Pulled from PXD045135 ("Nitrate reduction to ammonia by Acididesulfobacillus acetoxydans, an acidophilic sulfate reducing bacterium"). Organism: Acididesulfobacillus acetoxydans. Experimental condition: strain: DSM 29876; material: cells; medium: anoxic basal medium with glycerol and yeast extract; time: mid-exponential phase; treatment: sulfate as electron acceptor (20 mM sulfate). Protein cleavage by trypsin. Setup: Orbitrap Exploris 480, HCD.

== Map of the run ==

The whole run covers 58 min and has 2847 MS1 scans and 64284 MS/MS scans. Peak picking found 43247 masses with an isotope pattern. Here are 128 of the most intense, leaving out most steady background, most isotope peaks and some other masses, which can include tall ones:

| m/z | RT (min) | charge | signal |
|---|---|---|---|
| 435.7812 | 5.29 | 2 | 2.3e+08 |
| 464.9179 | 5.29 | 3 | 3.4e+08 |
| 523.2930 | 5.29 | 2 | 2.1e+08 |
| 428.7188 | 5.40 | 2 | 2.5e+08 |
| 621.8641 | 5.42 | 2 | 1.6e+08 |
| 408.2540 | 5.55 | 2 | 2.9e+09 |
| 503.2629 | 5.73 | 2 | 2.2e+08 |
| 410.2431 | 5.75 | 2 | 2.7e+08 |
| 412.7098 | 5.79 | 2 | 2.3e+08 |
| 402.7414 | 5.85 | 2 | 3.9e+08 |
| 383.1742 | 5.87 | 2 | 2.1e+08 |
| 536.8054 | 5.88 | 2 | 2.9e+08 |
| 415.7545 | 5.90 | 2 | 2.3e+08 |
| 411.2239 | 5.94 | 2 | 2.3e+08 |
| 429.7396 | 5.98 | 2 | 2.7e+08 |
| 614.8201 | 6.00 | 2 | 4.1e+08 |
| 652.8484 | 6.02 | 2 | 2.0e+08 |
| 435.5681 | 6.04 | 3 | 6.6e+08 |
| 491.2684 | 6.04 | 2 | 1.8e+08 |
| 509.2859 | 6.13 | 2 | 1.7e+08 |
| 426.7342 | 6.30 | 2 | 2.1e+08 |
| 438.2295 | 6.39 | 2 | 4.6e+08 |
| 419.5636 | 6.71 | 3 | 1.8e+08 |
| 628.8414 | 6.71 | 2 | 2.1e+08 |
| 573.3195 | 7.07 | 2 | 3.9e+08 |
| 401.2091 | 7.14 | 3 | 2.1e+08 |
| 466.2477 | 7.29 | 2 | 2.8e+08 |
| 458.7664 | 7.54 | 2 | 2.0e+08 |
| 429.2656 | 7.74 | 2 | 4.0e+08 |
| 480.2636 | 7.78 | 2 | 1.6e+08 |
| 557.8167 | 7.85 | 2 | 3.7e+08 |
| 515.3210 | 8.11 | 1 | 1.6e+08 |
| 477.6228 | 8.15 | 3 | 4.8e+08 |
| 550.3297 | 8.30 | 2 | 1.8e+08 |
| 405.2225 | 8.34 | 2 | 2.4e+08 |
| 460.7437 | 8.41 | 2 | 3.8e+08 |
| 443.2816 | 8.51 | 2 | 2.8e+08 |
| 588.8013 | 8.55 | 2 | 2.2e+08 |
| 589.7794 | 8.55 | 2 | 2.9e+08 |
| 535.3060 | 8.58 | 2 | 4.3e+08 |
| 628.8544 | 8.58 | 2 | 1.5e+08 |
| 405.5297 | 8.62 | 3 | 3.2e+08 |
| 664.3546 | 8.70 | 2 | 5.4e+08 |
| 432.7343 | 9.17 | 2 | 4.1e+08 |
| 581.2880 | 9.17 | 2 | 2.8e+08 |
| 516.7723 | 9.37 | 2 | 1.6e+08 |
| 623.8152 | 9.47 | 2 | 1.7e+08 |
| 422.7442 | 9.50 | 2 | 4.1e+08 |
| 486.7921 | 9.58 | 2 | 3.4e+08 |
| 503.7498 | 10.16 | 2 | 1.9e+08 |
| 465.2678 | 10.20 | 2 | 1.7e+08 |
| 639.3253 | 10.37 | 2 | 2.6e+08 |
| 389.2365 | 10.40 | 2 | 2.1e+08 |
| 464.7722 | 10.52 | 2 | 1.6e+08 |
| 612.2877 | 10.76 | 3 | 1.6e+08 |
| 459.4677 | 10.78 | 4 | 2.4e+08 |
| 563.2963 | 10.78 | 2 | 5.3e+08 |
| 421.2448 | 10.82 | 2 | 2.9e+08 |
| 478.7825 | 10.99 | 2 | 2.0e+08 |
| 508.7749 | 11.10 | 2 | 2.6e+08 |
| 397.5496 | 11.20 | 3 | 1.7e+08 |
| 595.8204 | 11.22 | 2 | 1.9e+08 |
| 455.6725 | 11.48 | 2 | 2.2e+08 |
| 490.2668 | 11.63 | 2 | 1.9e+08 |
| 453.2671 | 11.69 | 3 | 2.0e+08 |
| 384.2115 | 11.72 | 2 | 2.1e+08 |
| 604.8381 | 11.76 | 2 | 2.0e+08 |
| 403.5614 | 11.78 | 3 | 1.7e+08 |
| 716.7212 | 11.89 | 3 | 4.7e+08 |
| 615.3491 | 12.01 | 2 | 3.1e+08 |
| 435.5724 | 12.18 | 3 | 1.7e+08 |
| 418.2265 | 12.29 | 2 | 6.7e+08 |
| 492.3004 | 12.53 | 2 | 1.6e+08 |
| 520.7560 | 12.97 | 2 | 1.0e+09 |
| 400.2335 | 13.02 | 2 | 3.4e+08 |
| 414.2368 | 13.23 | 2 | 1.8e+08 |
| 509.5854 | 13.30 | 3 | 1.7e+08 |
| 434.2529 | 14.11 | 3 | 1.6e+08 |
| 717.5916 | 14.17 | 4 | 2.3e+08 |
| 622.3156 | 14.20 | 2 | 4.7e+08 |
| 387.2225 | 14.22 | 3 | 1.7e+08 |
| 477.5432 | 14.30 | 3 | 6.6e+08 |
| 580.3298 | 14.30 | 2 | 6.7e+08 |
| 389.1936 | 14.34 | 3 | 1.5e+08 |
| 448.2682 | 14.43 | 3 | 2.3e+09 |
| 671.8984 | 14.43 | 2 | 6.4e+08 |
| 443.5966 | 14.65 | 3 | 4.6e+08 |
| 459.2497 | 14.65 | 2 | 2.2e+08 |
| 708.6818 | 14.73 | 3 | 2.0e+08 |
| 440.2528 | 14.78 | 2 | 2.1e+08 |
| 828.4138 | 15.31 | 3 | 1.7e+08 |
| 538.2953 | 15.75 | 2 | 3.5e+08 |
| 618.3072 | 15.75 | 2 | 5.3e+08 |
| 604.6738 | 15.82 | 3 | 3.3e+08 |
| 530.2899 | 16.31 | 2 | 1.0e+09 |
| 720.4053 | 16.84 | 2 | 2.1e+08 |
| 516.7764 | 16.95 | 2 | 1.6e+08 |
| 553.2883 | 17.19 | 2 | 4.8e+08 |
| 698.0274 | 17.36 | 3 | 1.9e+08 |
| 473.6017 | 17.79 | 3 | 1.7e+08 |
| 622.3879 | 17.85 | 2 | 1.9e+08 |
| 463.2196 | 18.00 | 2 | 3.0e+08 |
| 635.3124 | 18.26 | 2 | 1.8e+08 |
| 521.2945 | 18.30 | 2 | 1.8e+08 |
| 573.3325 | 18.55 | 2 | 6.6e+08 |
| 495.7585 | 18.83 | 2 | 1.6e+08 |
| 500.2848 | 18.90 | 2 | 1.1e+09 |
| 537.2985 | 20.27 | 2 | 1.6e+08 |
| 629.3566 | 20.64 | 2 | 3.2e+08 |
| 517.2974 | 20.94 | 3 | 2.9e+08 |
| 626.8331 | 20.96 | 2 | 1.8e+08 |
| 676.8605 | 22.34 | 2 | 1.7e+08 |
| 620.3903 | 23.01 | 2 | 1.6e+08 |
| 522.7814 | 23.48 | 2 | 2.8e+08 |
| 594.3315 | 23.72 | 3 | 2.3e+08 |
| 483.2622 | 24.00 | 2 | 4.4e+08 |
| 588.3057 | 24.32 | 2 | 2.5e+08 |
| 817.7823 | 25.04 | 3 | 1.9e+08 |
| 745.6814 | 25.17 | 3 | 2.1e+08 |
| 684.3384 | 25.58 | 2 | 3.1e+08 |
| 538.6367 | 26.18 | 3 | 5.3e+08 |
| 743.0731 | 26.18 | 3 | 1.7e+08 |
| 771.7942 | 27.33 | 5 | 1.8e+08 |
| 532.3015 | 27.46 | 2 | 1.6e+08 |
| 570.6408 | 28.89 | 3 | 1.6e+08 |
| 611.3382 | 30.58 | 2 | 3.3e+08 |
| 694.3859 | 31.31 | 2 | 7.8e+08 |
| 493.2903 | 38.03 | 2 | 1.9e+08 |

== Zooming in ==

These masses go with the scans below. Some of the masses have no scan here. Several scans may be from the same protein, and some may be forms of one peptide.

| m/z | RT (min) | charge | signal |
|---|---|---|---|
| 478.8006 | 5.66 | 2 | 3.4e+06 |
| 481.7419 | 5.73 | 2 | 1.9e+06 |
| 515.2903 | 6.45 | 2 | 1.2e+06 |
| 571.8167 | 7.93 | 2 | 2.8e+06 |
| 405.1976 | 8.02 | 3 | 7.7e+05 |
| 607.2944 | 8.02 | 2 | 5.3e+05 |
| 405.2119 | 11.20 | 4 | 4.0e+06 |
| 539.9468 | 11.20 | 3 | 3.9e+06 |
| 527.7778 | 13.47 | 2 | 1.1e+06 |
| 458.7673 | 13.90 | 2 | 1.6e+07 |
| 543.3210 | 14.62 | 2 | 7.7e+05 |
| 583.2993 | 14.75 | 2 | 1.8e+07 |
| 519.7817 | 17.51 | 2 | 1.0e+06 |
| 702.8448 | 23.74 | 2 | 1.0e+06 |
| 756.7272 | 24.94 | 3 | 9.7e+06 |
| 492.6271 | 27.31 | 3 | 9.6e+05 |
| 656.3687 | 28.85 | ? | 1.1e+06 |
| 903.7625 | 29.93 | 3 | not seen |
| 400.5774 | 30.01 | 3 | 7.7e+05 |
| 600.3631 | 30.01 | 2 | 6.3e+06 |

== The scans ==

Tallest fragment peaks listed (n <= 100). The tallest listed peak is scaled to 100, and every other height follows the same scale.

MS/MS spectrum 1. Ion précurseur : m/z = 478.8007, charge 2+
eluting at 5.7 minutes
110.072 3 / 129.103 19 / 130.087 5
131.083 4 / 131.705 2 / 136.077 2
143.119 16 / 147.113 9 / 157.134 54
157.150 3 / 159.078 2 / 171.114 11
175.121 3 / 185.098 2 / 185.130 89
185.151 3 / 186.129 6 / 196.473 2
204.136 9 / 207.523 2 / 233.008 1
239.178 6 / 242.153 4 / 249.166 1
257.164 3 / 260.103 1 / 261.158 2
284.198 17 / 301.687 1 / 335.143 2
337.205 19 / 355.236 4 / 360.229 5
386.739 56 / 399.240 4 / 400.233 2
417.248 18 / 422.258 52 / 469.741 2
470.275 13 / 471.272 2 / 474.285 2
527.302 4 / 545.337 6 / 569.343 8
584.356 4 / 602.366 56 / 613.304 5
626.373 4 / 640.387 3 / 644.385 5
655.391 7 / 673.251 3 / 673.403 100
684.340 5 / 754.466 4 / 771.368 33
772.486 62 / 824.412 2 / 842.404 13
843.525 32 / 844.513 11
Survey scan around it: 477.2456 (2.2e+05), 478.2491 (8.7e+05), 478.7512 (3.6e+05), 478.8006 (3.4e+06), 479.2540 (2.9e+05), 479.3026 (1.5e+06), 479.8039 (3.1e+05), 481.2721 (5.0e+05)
Peak identities: {"y1": 147.113, "y2": 204.136, "y4": 360.229, "y5": 417.248, "y7": 602.366, "y7++": 301.687, "y8": 673.403, "y8++": 337.205, "y9++": 386.739, "y10++": 422.258, "b2": 185.130, "b3": 284.198, "b4": 355.236, "y1-H2O": 129.103, "y1-NH3": 130.087, "a2": 157.134, "int(AV-CO)": 143.119, "int(AV)": 171.114, "int(AVA)": 242.153, "int(AGK)": 257.164}
Possible sequences: {"IAVAGKGGVGK": "firm"}

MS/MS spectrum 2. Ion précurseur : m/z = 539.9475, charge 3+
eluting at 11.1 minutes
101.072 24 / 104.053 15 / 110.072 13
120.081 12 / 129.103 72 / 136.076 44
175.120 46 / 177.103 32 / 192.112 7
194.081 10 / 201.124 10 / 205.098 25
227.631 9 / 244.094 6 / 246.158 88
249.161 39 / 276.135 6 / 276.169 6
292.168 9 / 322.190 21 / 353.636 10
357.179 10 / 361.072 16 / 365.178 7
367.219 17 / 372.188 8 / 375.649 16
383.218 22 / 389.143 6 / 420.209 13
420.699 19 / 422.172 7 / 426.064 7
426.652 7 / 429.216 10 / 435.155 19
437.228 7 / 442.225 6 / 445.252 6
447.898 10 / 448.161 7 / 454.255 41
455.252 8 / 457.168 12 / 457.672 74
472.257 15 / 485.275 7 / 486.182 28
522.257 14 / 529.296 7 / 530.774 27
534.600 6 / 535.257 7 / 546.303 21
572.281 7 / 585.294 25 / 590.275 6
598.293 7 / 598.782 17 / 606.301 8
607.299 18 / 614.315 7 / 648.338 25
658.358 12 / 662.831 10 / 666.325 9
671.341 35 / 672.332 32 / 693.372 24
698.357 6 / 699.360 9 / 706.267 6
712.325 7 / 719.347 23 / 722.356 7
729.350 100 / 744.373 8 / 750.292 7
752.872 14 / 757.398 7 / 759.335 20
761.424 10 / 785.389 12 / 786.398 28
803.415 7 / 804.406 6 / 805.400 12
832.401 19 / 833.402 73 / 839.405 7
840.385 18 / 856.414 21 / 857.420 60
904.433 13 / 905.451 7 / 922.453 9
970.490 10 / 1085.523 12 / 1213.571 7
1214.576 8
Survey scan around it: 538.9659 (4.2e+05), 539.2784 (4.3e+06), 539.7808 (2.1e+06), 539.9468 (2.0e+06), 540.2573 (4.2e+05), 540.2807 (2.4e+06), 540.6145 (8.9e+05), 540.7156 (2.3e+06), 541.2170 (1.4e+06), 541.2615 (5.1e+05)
Peak identities: {"y1": 175.120, "y2": 246.158, "y3": 383.218, "y3++": 192.112, "y4": 454.255, "y4++": 227.631, "y5": 585.294, "y6": 672.332, "y7": 729.350, "y7++": 365.178, "y9": 970.490, "y10": 1085.523, "y11": 1213.571, "y11++": 607.299, "y12++": 671.341, "y12+++": 447.898, "y13++": 752.872, "b5": 648.338, "b6": 761.424, "b13++": 722.356, "y4-NH3": 437.228, "y7-NH3": 712.325, "y8-H2O": 839.405, "y8-NH3": 840.385, "y8-NH3++": 420.699, "y11-H2O++": 598.293, "y11-NH3++": 598.782, "y12-NH3++": 662.831, "a2": 249.161, "int(QD)": 244.094, "int(YK)": 292.168, "int(QDI)": 357.179, "int(KQD)": 372.188, "int(KQDI)": 485.275, "int(YKQD)": 535.257, "imm Q": 101.072, "imm M": 104.053, "imm H": 110.072, "imm Y": 136.076, "y11 isotope": 1214.576}
Possible sequences: {"LYKQDIQGSMAHAR": "firm"}

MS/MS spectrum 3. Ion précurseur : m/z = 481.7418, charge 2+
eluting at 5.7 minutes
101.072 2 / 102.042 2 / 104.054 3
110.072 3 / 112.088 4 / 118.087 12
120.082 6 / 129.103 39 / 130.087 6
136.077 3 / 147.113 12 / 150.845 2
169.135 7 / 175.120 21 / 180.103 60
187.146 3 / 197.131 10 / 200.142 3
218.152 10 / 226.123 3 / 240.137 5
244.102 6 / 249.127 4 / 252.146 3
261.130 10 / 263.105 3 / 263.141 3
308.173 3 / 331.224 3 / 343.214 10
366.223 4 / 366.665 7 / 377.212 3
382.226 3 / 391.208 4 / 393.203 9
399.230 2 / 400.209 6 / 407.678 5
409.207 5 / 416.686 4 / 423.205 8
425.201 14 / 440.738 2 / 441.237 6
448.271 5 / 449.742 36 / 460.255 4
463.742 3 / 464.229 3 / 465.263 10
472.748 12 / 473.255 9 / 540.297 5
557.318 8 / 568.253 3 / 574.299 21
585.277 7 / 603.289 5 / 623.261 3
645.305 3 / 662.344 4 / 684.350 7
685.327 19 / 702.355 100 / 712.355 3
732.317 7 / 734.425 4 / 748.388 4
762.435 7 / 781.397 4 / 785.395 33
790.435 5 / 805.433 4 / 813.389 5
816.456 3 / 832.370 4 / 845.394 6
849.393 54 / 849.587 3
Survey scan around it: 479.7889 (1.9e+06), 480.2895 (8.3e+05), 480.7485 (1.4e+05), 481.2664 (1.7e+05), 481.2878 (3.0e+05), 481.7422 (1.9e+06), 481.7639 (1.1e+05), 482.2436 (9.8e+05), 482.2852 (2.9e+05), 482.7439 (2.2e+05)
Peak identities: {"y1": 118.087, "y4": 460.255, "y5": 574.299, "y6": 702.355, "y7": 849.393, "y7++": 425.201, "b2": 261.130, "b7": 845.394, "b7++": 423.205, "y6-H2O": 684.350, "y6-NH3": 685.327, "y7-CH4SO": 785.395, "y7-NH3": 832.370, "y7-CH4SO++": 393.203, "y7-NH3++": 416.686, "b2-CH4SO": 197.131, "b7-CH4SO": 781.397, "parent-CH4SO++": 449.742, "imm Q": 101.072, "imm M": 104.054, "imm R-NH3": 112.088}
Possible sequences: {"IM(ox)QNRGEV": "firm"}

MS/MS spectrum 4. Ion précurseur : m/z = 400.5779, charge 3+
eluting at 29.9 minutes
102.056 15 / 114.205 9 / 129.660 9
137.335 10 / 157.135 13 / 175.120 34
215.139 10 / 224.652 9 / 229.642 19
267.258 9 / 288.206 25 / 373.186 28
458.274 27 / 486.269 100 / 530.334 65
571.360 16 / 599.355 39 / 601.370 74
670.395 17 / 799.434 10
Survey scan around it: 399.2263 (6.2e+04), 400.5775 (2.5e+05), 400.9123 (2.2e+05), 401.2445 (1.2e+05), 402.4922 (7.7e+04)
Peak identities: {"y1": 175.120, "y2": 288.206, "y4": 530.334, "y5": 601.370, "b3": 373.186, "b4": 486.269, "b5": 599.355, "b6": 670.395, "b7": 799.434, "a4": 458.274, "a5": 571.360, "imm E": 102.056}
Possible sequences: {"SREILAELLR": "firm"}

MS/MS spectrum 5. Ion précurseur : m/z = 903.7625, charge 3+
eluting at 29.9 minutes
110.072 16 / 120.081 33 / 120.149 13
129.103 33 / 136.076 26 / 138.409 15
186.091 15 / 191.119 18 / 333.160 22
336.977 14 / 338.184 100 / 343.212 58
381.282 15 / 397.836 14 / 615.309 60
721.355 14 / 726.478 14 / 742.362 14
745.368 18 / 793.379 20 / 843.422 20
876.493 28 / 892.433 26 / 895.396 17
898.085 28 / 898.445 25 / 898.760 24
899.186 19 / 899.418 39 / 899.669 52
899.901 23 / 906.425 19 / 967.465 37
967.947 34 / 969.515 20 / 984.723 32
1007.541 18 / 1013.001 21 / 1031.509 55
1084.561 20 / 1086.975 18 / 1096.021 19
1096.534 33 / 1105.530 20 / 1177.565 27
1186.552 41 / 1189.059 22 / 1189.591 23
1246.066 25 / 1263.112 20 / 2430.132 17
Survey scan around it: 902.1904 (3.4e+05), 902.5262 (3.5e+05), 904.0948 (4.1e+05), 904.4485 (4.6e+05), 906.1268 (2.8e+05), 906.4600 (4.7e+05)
Peak identities: {"y2": 338.184, "y10++": 615.309, "y12++": 721.355, "y17++": 1031.509, "y18++": 1096.021, "y19++": 1189.059, "y20++": 1246.066, "b3": 333.160, "b20++": 1186.552, "y8-H2O": 967.465, "a2": 191.119, "parent-NH3+++": 898.085, "imm F": 120.081, "imm Y": 136.076}
Possible sequences: {"AFNWEKEQ(deam)YAPDFPVGYGRDYR": "fair"}

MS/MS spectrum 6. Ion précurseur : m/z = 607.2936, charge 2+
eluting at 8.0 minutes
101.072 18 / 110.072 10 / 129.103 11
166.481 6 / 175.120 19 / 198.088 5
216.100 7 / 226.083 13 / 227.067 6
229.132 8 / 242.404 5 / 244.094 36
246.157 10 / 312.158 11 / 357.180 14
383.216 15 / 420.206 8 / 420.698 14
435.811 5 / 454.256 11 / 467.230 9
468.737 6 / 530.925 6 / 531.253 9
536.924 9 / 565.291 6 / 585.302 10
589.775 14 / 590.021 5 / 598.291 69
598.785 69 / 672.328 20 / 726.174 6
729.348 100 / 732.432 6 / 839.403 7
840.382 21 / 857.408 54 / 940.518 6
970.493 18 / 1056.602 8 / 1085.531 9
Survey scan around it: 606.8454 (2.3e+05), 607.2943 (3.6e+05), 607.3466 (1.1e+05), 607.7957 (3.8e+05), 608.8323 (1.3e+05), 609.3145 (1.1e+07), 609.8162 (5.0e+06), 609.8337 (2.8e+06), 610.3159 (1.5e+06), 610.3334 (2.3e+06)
Against scan 2, this peptide measures about 404.25 Da lighter. Recurring here: scan 2's y2, y3, y4, y5, y6, y7, y9 and y10. Shifted by that mass: scan 2's b5 to 244.094 (b2 here), b6 to 357.180 (b3 here).
Peak identities: {"y1": 175.120, "y2": 246.157, "y3": 383.216, "y4": 454.256, "y5": 585.302, "y6": 672.328, "y7": 729.348, "y8": 857.408, "y9": 970.493, "y10": 1085.531, "b2": 244.094, "b3": 357.180, "y2-NH3": 229.132, "y8-H2O": 839.403, "y8-NH3": 840.382, "y8-H2O++": 420.206, "y8-NH3++": 420.698, "b2-H2O": 226.083, "b2-NH3": 227.067, "b4-H2O": 467.230, "a1": 101.072, "a2": 216.100, "parent-H2O++": 598.291, "parent-NH3++": 598.785, "imm H": 110.072}
Possible sequences: {"QDIQGSMAHAR": "firm"}

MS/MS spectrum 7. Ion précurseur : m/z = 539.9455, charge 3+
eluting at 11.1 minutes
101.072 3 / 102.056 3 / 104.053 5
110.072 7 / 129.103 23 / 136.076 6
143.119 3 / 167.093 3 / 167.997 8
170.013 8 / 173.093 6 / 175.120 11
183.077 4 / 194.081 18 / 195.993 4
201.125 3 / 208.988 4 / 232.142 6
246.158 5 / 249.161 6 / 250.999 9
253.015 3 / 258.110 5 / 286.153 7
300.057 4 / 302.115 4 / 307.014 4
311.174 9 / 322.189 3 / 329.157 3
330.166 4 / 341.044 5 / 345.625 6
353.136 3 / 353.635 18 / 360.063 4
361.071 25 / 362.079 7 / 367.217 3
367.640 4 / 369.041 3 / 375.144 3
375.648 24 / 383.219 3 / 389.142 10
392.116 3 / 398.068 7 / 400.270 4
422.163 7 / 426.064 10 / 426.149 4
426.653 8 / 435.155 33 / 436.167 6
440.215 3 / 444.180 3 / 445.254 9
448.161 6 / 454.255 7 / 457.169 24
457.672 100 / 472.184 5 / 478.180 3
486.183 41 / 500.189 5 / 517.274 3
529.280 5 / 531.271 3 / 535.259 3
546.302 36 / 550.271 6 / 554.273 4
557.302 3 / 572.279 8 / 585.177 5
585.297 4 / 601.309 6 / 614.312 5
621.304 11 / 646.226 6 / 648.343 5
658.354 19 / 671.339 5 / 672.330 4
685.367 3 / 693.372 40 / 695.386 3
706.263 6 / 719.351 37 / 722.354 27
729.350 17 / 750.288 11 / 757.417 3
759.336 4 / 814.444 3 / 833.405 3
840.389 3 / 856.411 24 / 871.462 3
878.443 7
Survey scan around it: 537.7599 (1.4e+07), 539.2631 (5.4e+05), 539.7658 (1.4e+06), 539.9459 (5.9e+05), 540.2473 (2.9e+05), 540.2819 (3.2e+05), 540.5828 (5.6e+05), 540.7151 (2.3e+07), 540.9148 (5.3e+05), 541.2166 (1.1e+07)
Same precursor as scan 2 and at about the same time. Shared peaks include scan 2's y1, y2, y3, y4, y5, y6, y7 and y12++.
Peak identities: {"y1": 175.120, "y2": 246.158, "y3": 383.219, "y4": 454.255, "y5": 585.297, "y6": 672.330, "y7": 729.350, "y12++": 671.339, "b5": 648.343, "b7++": 445.254, "b9++": 517.274, "b13++": 722.354, "y8-NH3": 840.389, "b7-H2O": 871.462, "a2": 249.161, "imm Q": 101.072, "imm M": 104.053, "imm H": 110.072, "imm Y": 136.076}
Possible sequences: {"LYKQDIQGSMAHAR": "good"}
Probable second peptide in the scan: EAGVTADM(ox)IR, 2+, precursor 539.77. Ions: b3 258.110, y4 550.271, y5 621.304, y8 878.443

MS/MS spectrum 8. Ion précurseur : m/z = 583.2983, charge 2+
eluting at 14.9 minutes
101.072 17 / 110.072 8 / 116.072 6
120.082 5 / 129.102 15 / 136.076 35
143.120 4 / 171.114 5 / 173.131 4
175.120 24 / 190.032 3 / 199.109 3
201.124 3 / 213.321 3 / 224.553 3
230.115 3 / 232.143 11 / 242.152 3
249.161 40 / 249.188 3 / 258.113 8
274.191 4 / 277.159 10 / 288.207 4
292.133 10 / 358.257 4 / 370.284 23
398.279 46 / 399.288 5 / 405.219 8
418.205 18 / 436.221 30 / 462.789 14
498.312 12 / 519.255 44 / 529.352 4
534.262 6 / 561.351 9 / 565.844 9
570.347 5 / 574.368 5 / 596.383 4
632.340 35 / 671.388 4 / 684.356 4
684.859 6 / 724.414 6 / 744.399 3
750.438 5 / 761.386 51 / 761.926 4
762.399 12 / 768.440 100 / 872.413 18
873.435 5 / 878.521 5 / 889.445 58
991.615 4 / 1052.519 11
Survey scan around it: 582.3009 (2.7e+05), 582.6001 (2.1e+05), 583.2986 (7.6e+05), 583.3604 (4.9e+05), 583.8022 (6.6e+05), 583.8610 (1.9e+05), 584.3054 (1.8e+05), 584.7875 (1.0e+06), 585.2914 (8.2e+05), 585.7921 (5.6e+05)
Peak identities: {"y1": 175.120, "y2": 232.143, "y4": 418.205, "y5": 519.255, "y6": 632.340, "y7": 761.386, "y8": 889.445, "y9": 1052.519, "b2": 277.159, "b3": 405.219, "b4": 534.262, "y8-NH3": 872.413, "y8-H2O++": 436.221, "a2": 249.161, "int(QE-CO)": 230.115, "int(QE)": 258.113, "int(YQ)": 292.133, "imm Q": 101.072, "imm Y": 136.076}
Possible sequences: {"LYQEITGEGR": "firm"}

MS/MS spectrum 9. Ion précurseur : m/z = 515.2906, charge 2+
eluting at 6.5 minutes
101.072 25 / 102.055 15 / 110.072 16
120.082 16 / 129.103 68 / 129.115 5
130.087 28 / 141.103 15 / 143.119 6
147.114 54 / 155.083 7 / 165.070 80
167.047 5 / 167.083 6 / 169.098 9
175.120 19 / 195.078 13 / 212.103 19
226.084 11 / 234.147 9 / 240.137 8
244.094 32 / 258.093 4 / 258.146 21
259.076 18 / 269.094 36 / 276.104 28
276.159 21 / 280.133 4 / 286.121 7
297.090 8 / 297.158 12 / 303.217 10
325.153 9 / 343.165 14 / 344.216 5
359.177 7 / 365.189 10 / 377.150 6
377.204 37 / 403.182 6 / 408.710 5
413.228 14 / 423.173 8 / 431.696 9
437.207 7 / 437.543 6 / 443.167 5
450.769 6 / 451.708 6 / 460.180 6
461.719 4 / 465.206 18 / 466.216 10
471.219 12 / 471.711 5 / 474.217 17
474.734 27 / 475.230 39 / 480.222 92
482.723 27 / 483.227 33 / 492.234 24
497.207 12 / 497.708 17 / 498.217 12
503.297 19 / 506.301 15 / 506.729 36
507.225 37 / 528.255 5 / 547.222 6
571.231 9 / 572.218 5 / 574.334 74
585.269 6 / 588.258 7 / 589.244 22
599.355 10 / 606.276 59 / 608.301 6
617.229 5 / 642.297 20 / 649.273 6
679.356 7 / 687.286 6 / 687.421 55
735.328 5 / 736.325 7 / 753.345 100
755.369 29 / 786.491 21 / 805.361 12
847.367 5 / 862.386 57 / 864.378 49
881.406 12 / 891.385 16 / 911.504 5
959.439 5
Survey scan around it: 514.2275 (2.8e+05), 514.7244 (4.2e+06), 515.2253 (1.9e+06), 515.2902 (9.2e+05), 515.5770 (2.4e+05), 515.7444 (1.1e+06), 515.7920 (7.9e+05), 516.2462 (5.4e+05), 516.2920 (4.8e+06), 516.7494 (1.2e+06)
Peak identities: {"y1": 175.120, "y2": 303.217, "y4": 503.297, "y5": 574.334, "y6": 687.421, "y6++": 344.216, "y7": 786.491, "y8++": 450.769, "b2": 244.094, "b3": 343.165, "b2-H2O": 226.084, "b3-H2O": 325.153, "a1": 102.055, "imm R": 129.115}
Possible sequences: {"ENVIAAEKR": "firm"}
Probable second peptide in the scan: M(ox)QFNDTEK, 2+, precursor 514.72. Ions: y1 147.114, b2 276.104, y2 276.159, y3 377.204, b3 423.173, y4 492.234, y5 606.276, y6 753.345, y7 881.406

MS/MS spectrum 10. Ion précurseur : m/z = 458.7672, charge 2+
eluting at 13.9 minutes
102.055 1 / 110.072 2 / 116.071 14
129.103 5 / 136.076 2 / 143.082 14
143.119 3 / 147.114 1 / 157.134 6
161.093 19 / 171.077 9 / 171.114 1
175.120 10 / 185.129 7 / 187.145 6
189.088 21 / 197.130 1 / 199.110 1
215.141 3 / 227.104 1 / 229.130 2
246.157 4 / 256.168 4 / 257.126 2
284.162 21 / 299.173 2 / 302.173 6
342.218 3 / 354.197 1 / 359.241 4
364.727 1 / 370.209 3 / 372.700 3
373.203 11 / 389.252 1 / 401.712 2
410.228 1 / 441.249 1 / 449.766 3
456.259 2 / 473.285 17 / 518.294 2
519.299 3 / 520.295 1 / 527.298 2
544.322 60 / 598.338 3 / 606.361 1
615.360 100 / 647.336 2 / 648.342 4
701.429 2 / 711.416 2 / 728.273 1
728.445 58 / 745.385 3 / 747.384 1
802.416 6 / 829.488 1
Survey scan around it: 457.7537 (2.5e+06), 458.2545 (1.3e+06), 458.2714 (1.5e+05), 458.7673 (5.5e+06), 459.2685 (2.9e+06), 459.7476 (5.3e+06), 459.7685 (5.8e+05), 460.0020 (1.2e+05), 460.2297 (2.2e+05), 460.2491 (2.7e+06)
Peak identities: {"y1": 175.120, "y2": 246.157, "y3": 359.241, "y4": 473.285, "y5": 544.322, "y6": 615.360, "y7": 728.445, "y7++": 364.727, "y8": 829.488, "b2": 189.088, "b3": 302.173, "y2-NH3": 229.130, "y3-NH3": 342.218, "y4-NH3": 456.259, "y5-NH3": 527.298, "y6-NH3": 598.338, "y7-NH3": 711.416, "b2-H2O": 171.077, "b3-H2O": 284.162, "a2": 161.093, "int(AA)": 143.082, "int(LA-CO)": 157.134, "int(LA)": 185.129, "int(TL-CO)": 187.145, "int(TL-H2O)": 197.130, "int(TL)": 215.141, "int(LAA)": 256.168, "int(AAN)": 257.126, "int(ANL)": 299.173, "int(LAAN)": 370.209}
Possible sequences: {"STLAANLAR": "firm"}

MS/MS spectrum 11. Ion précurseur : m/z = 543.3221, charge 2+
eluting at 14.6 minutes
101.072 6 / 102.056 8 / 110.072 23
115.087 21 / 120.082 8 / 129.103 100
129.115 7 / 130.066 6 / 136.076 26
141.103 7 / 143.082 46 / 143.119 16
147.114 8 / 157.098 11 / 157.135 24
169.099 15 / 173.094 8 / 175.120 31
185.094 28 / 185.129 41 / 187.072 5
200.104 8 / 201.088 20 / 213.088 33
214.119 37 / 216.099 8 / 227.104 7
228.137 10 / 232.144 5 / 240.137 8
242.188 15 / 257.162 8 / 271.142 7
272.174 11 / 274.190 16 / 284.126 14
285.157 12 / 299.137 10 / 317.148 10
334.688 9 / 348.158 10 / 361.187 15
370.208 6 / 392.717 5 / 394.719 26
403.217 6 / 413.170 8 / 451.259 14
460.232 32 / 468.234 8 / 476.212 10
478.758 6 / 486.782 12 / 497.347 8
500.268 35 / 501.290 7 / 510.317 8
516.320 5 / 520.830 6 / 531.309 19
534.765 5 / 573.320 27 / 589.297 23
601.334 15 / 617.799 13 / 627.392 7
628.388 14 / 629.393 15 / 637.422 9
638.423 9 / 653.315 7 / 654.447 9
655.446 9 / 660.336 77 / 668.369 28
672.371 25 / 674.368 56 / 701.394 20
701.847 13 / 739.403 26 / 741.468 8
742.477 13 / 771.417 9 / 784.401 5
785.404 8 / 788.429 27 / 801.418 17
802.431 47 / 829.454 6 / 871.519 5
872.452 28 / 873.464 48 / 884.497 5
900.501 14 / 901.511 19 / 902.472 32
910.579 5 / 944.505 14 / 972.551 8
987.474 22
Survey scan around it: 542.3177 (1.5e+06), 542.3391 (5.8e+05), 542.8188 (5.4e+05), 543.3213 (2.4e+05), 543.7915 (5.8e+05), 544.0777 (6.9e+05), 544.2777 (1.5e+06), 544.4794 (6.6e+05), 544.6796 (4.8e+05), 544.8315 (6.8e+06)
Peak identities: {"y1": 175.120, "y2": 232.144, "y3": 361.187, "y4": 476.212, "y5": 589.297, "y6": 660.336, "y7": 788.429, "y7++": 394.719, "y8": 901.511, "y8++": 451.259, "y9": 972.551, "y9++": 486.782, "b2": 185.129, "b5": 497.347, "a2": 157.135, "imm E": 102.056, "imm R": 129.115}
Possible sequences: {"LALKAIDEGR": "firm"}

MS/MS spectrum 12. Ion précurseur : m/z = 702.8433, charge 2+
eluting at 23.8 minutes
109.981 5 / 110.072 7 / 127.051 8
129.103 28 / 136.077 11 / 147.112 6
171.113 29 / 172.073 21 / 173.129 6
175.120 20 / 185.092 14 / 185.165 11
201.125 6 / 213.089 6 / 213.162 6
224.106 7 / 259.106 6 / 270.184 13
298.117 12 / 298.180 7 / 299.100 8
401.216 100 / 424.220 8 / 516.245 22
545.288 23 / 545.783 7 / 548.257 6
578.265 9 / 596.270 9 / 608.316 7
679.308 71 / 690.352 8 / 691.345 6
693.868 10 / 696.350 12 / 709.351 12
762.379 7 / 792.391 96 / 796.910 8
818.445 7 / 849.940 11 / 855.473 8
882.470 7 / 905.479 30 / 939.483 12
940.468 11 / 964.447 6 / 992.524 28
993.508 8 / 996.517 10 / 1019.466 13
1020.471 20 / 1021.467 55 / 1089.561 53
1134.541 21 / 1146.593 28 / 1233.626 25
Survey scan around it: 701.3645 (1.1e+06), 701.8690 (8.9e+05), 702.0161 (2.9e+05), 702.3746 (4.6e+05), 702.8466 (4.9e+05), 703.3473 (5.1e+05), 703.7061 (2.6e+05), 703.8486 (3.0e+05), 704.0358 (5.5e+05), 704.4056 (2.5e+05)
Peak identities: {"y1": 175.120, "y3": 401.216, "y4": 516.245, "y5": 679.308, "y6": 792.391, "y7": 905.479, "y8": 992.524, "y9": 1089.561, "y9++": 545.288, "y10": 1146.593, "y11": 1233.626, "b2": 172.073, "b3": 259.106, "y11-H2O++": 608.316, "b4-H2O": 298.117, "b4-NH3": 299.100, "b7-NH3": 596.270, "b8-NH3": 709.351, "int(SL-CO)": 173.129, "int(PS)": 185.092, "int(SL)": 201.125, "int(DP)": 213.089, "int(PSL)": 298.180, "imm Y": 136.077}
Possible sequences: {"GNSGPSLLYDPER": "firm"}

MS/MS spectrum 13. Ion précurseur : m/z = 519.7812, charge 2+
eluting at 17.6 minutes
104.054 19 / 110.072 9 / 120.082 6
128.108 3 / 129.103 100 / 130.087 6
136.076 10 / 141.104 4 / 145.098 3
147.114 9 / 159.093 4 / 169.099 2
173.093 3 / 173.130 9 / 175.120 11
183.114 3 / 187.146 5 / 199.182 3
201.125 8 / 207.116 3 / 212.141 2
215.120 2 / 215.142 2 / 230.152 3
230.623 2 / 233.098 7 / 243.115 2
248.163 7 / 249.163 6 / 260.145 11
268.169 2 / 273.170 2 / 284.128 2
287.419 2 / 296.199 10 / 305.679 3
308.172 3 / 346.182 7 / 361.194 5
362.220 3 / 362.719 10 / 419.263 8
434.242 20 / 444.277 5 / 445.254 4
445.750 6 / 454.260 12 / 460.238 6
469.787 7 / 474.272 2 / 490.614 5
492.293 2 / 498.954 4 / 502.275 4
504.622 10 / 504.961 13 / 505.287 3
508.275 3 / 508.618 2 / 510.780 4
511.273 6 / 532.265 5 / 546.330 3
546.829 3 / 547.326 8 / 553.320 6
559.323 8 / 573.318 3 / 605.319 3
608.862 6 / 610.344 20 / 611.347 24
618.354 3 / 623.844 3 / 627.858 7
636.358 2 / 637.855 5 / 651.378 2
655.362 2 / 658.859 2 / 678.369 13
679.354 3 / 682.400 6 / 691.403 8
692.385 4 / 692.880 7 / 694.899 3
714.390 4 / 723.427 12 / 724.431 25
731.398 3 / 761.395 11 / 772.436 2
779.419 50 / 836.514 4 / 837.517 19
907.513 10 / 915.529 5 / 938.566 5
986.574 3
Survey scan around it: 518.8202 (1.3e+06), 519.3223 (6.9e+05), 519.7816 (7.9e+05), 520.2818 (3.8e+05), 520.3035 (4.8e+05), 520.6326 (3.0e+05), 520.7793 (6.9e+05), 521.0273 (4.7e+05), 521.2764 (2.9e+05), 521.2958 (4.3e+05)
Peak identities: {"y1": 147.114, "y2": 248.163, "y3": 434.242, "y4": 547.326, "y5": 678.369, "y6": 779.419, "y7": 907.513, "y7++": 454.260, "b2": 260.145, "b3": 361.194, "b5": 605.319, "y1-H2O": 129.103, "y1-NH3": 130.087, "y2-H2O": 230.152, "y7-H2O++": 445.254, "y7-NH3++": 445.750, "b2-NH3": 243.115, "parent-H2O++": 510.780, "parent-NH3++": 511.273, "int(TMI)": 346.182, "int(TMIW)": 532.265, "imm M": 104.054, "imm W": 159.093}
Possible sequences: {"MKTMIWTK": "firm"}

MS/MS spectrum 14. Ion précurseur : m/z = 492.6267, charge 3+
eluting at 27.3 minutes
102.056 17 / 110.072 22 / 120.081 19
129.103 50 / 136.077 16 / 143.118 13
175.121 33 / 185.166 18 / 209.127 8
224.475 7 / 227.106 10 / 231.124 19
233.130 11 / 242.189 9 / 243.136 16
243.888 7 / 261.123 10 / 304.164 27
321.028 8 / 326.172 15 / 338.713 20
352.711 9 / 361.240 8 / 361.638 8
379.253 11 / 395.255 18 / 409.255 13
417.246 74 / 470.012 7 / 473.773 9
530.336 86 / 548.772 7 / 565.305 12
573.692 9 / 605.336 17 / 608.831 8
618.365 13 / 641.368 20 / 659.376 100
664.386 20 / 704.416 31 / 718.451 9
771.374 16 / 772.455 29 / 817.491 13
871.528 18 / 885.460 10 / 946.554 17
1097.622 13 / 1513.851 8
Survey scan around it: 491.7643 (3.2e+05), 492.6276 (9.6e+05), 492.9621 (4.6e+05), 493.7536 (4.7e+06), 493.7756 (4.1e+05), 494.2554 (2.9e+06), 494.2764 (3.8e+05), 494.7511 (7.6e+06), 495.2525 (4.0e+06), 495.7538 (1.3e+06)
Peak identities: {"y1": 175.121, "y2": 304.164, "y3": 417.246, "y3++": 209.127, "y4": 530.336, "y5": 659.376, "y6": 772.455, "y7": 871.528, "y9": 1097.622, "b2": 242.189, "b3": 379.253, "b5": 605.336, "b6": 704.416, "b6++": 352.711, "b7": 817.491, "b7++": 409.255, "b8": 946.554, "b8++": 473.773, "y5-H2O": 641.368, "y10-H2O++": 608.831, "b3-H2O": 361.240, "int(PE)": 227.106, "int(LE)": 243.136, "int(PEV)": 326.172, "imm E": 102.056, "imm H": 110.072}
Possible sequences: {"IKHPEVLEILER": "firm"}

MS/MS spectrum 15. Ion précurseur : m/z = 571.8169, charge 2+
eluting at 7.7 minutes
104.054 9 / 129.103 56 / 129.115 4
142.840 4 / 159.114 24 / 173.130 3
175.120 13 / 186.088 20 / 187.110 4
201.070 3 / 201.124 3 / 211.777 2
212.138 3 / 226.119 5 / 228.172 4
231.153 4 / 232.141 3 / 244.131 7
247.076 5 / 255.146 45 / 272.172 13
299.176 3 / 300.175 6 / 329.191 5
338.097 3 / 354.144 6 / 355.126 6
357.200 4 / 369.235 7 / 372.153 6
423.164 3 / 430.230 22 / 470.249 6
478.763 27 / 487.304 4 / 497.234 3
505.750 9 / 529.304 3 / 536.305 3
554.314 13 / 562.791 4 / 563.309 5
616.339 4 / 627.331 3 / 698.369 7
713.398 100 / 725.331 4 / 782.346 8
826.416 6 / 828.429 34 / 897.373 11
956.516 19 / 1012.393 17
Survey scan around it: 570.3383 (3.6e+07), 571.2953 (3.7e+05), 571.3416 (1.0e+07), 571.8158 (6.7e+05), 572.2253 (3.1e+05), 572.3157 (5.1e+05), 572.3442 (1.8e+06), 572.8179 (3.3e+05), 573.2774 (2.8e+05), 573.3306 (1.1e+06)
Peak identities: {"y1": 175.120, "y4": 487.304, "y5": 616.339, "y6": 713.398, "y6++": 357.200, "y7": 828.429, "y8": 956.516, "y8++": 478.763, "b2": 187.110, "b4": 430.230, "y8-NH3++": 470.249, "a2": 159.114, "parent-NH3++": 563.309, "int(VK)": 228.172, "int(KD)": 244.131, "imm R": 129.115}
Possible sequences: {"SVKDPEALQR": "firm"}

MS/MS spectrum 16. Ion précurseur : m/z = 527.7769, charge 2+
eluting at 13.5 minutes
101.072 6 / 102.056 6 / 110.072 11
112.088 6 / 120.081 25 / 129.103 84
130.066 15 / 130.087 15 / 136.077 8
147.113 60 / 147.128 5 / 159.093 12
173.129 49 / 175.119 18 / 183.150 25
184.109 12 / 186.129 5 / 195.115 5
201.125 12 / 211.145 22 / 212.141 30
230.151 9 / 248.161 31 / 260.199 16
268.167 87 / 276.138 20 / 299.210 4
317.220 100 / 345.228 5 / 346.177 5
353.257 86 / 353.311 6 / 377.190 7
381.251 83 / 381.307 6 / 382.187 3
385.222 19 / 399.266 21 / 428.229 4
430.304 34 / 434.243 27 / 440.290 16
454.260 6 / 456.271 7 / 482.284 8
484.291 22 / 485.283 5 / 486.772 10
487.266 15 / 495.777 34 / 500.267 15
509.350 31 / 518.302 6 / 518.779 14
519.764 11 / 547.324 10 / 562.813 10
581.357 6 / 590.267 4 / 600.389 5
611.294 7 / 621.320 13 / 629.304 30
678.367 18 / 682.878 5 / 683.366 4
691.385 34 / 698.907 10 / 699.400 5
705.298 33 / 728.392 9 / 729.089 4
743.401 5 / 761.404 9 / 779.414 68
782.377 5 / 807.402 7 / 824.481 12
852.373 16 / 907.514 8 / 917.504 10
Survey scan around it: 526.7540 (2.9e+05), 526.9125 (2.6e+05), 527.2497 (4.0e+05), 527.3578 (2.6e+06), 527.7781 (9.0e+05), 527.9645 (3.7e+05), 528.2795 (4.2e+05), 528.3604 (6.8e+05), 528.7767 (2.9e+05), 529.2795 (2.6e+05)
Against scan 13, this peptide measures about 15.99 Da heavier. Recurring here: scan 13's y1, y2, y3, y4, y5, y6, y7 and y7++. Shifted by that mass: scan 13's b2 to 276.138, b3 to 377.190, b5 to 621.320.
Peak identities: {"y1": 147.113, "y2": 248.161, "y3": 434.243, "y4": 547.324, "y5": 678.367, "y6": 779.414, "y7": 907.514, "y7++": 454.260, "b2": 276.138, "b3": 377.190, "b5": 621.320, "b6": 807.402, "y1-H2O": 129.103, "y1-NH3": 130.087, "y2-H2O": 230.151, "y6-H2O": 761.404, "b2-CH4SO": 212.141, "parent-CH4SO++": 495.777, "parent-H2O++": 518.779, "imm W": 159.093}
Possible sequences: {"M(ox)KTMIWTK": "firm"}

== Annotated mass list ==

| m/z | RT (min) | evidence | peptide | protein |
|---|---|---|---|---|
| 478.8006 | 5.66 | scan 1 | IAVAGKGGVGK | Carbon monoxide dehydrogenase accessory protein CooC (A0A8S0X5P8) |
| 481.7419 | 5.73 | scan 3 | IM(ox)QNRGEV | 4Fe-4S ferredoxin-type, iron-sulphur binding domain protein (A0A8S0WVT0) |
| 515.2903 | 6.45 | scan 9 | ENVIAAEKR | HTH ArsR-type DNA-binding domain protein (A0A8S0W425) |
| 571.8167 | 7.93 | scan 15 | SVKDPEALQR | 4Fe-4S ferredoxin-type, iron-sulphur binding domain protein (A0A8S0WVT0) |
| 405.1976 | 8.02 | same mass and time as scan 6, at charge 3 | QDIQGSMAHAR | argH |
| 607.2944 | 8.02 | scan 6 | QDIQGSMAHAR | argH |
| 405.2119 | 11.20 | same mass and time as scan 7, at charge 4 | LYKQDIQGSMAHAR | argH |
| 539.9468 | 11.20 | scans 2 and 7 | LYKQDIQGSMAHAR | argH |
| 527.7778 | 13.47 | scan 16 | M(ox)KTMIWTK | HTH ArsR-type DNA-binding domain protein (A0A8S0W425) |
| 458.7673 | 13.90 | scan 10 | STLAANLAR | Carbon monoxide dehydrogenase accessory protein CooC (A0A8S0X5P8) |
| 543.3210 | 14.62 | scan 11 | LALKAIDEGR | Acetyl-CoA acetyltransferase (A0A8S0WEZ2) |
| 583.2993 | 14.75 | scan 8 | LYQEITGEGR | Carbon monoxide dehydrogenase accessory protein CooC (A0A8S0X5P8) |
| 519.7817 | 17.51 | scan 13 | MKTMIWTK | HTH ArsR-type DNA-binding domain protein (A0A8S0W425) |
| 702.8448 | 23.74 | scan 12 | GNSGPSLLYDPER | Molybdopterin oxidoreductase Fe4S4 domain protein (A0A8S0WQ91) |
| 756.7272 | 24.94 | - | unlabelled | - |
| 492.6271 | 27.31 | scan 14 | IKHPEVLEILER | HTH ArsR-type DNA-binding domain protein (A0A8S0W425) |
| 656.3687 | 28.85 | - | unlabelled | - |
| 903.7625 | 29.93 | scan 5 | AFNWEKEQ(deam)YAPDFPVGYGRDYR (uncertain) | 4Fe-4S ferredoxin-type, iron-sulphur binding domain protein (A0A8S0X0I1), if the peptide is right |
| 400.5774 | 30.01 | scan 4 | SREILAELLR | argH |
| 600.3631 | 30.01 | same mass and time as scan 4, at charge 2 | SREILAELLR | argH |

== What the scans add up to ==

- Scans 1, 8 and 10: 3 peptides of Carbon monoxide dehydrogenase accessory protein CooC (DEACI_1306, A0A8S0X5P8). These scans cover residues 3-22 and 244-253 of its 253 residues.
- Scans 2, 4, 6 and 7: 3 peptides of Argininosuccinate lyase (argH, A0A8S0WM05). These scans cover residues 29-42 and 451-460 of its 460 residues.
- Scans 3 and 15: 2 peptides of 4Fe-4S ferredoxin-type, iron-sulphur binding domain protein (DEACI_0470, A0A8S0WVT0). These scans cover residues 177-186 and 193-200 of its 200 residues.
- Scans 9, 13, 14 and 16: 3 peptides of HTH ArsR-type DNA-binding domain protein (DEACI_2871, A0A8S0W425). These scans cover residues 3-10, 61-69 and 77-88 of its 108 residues.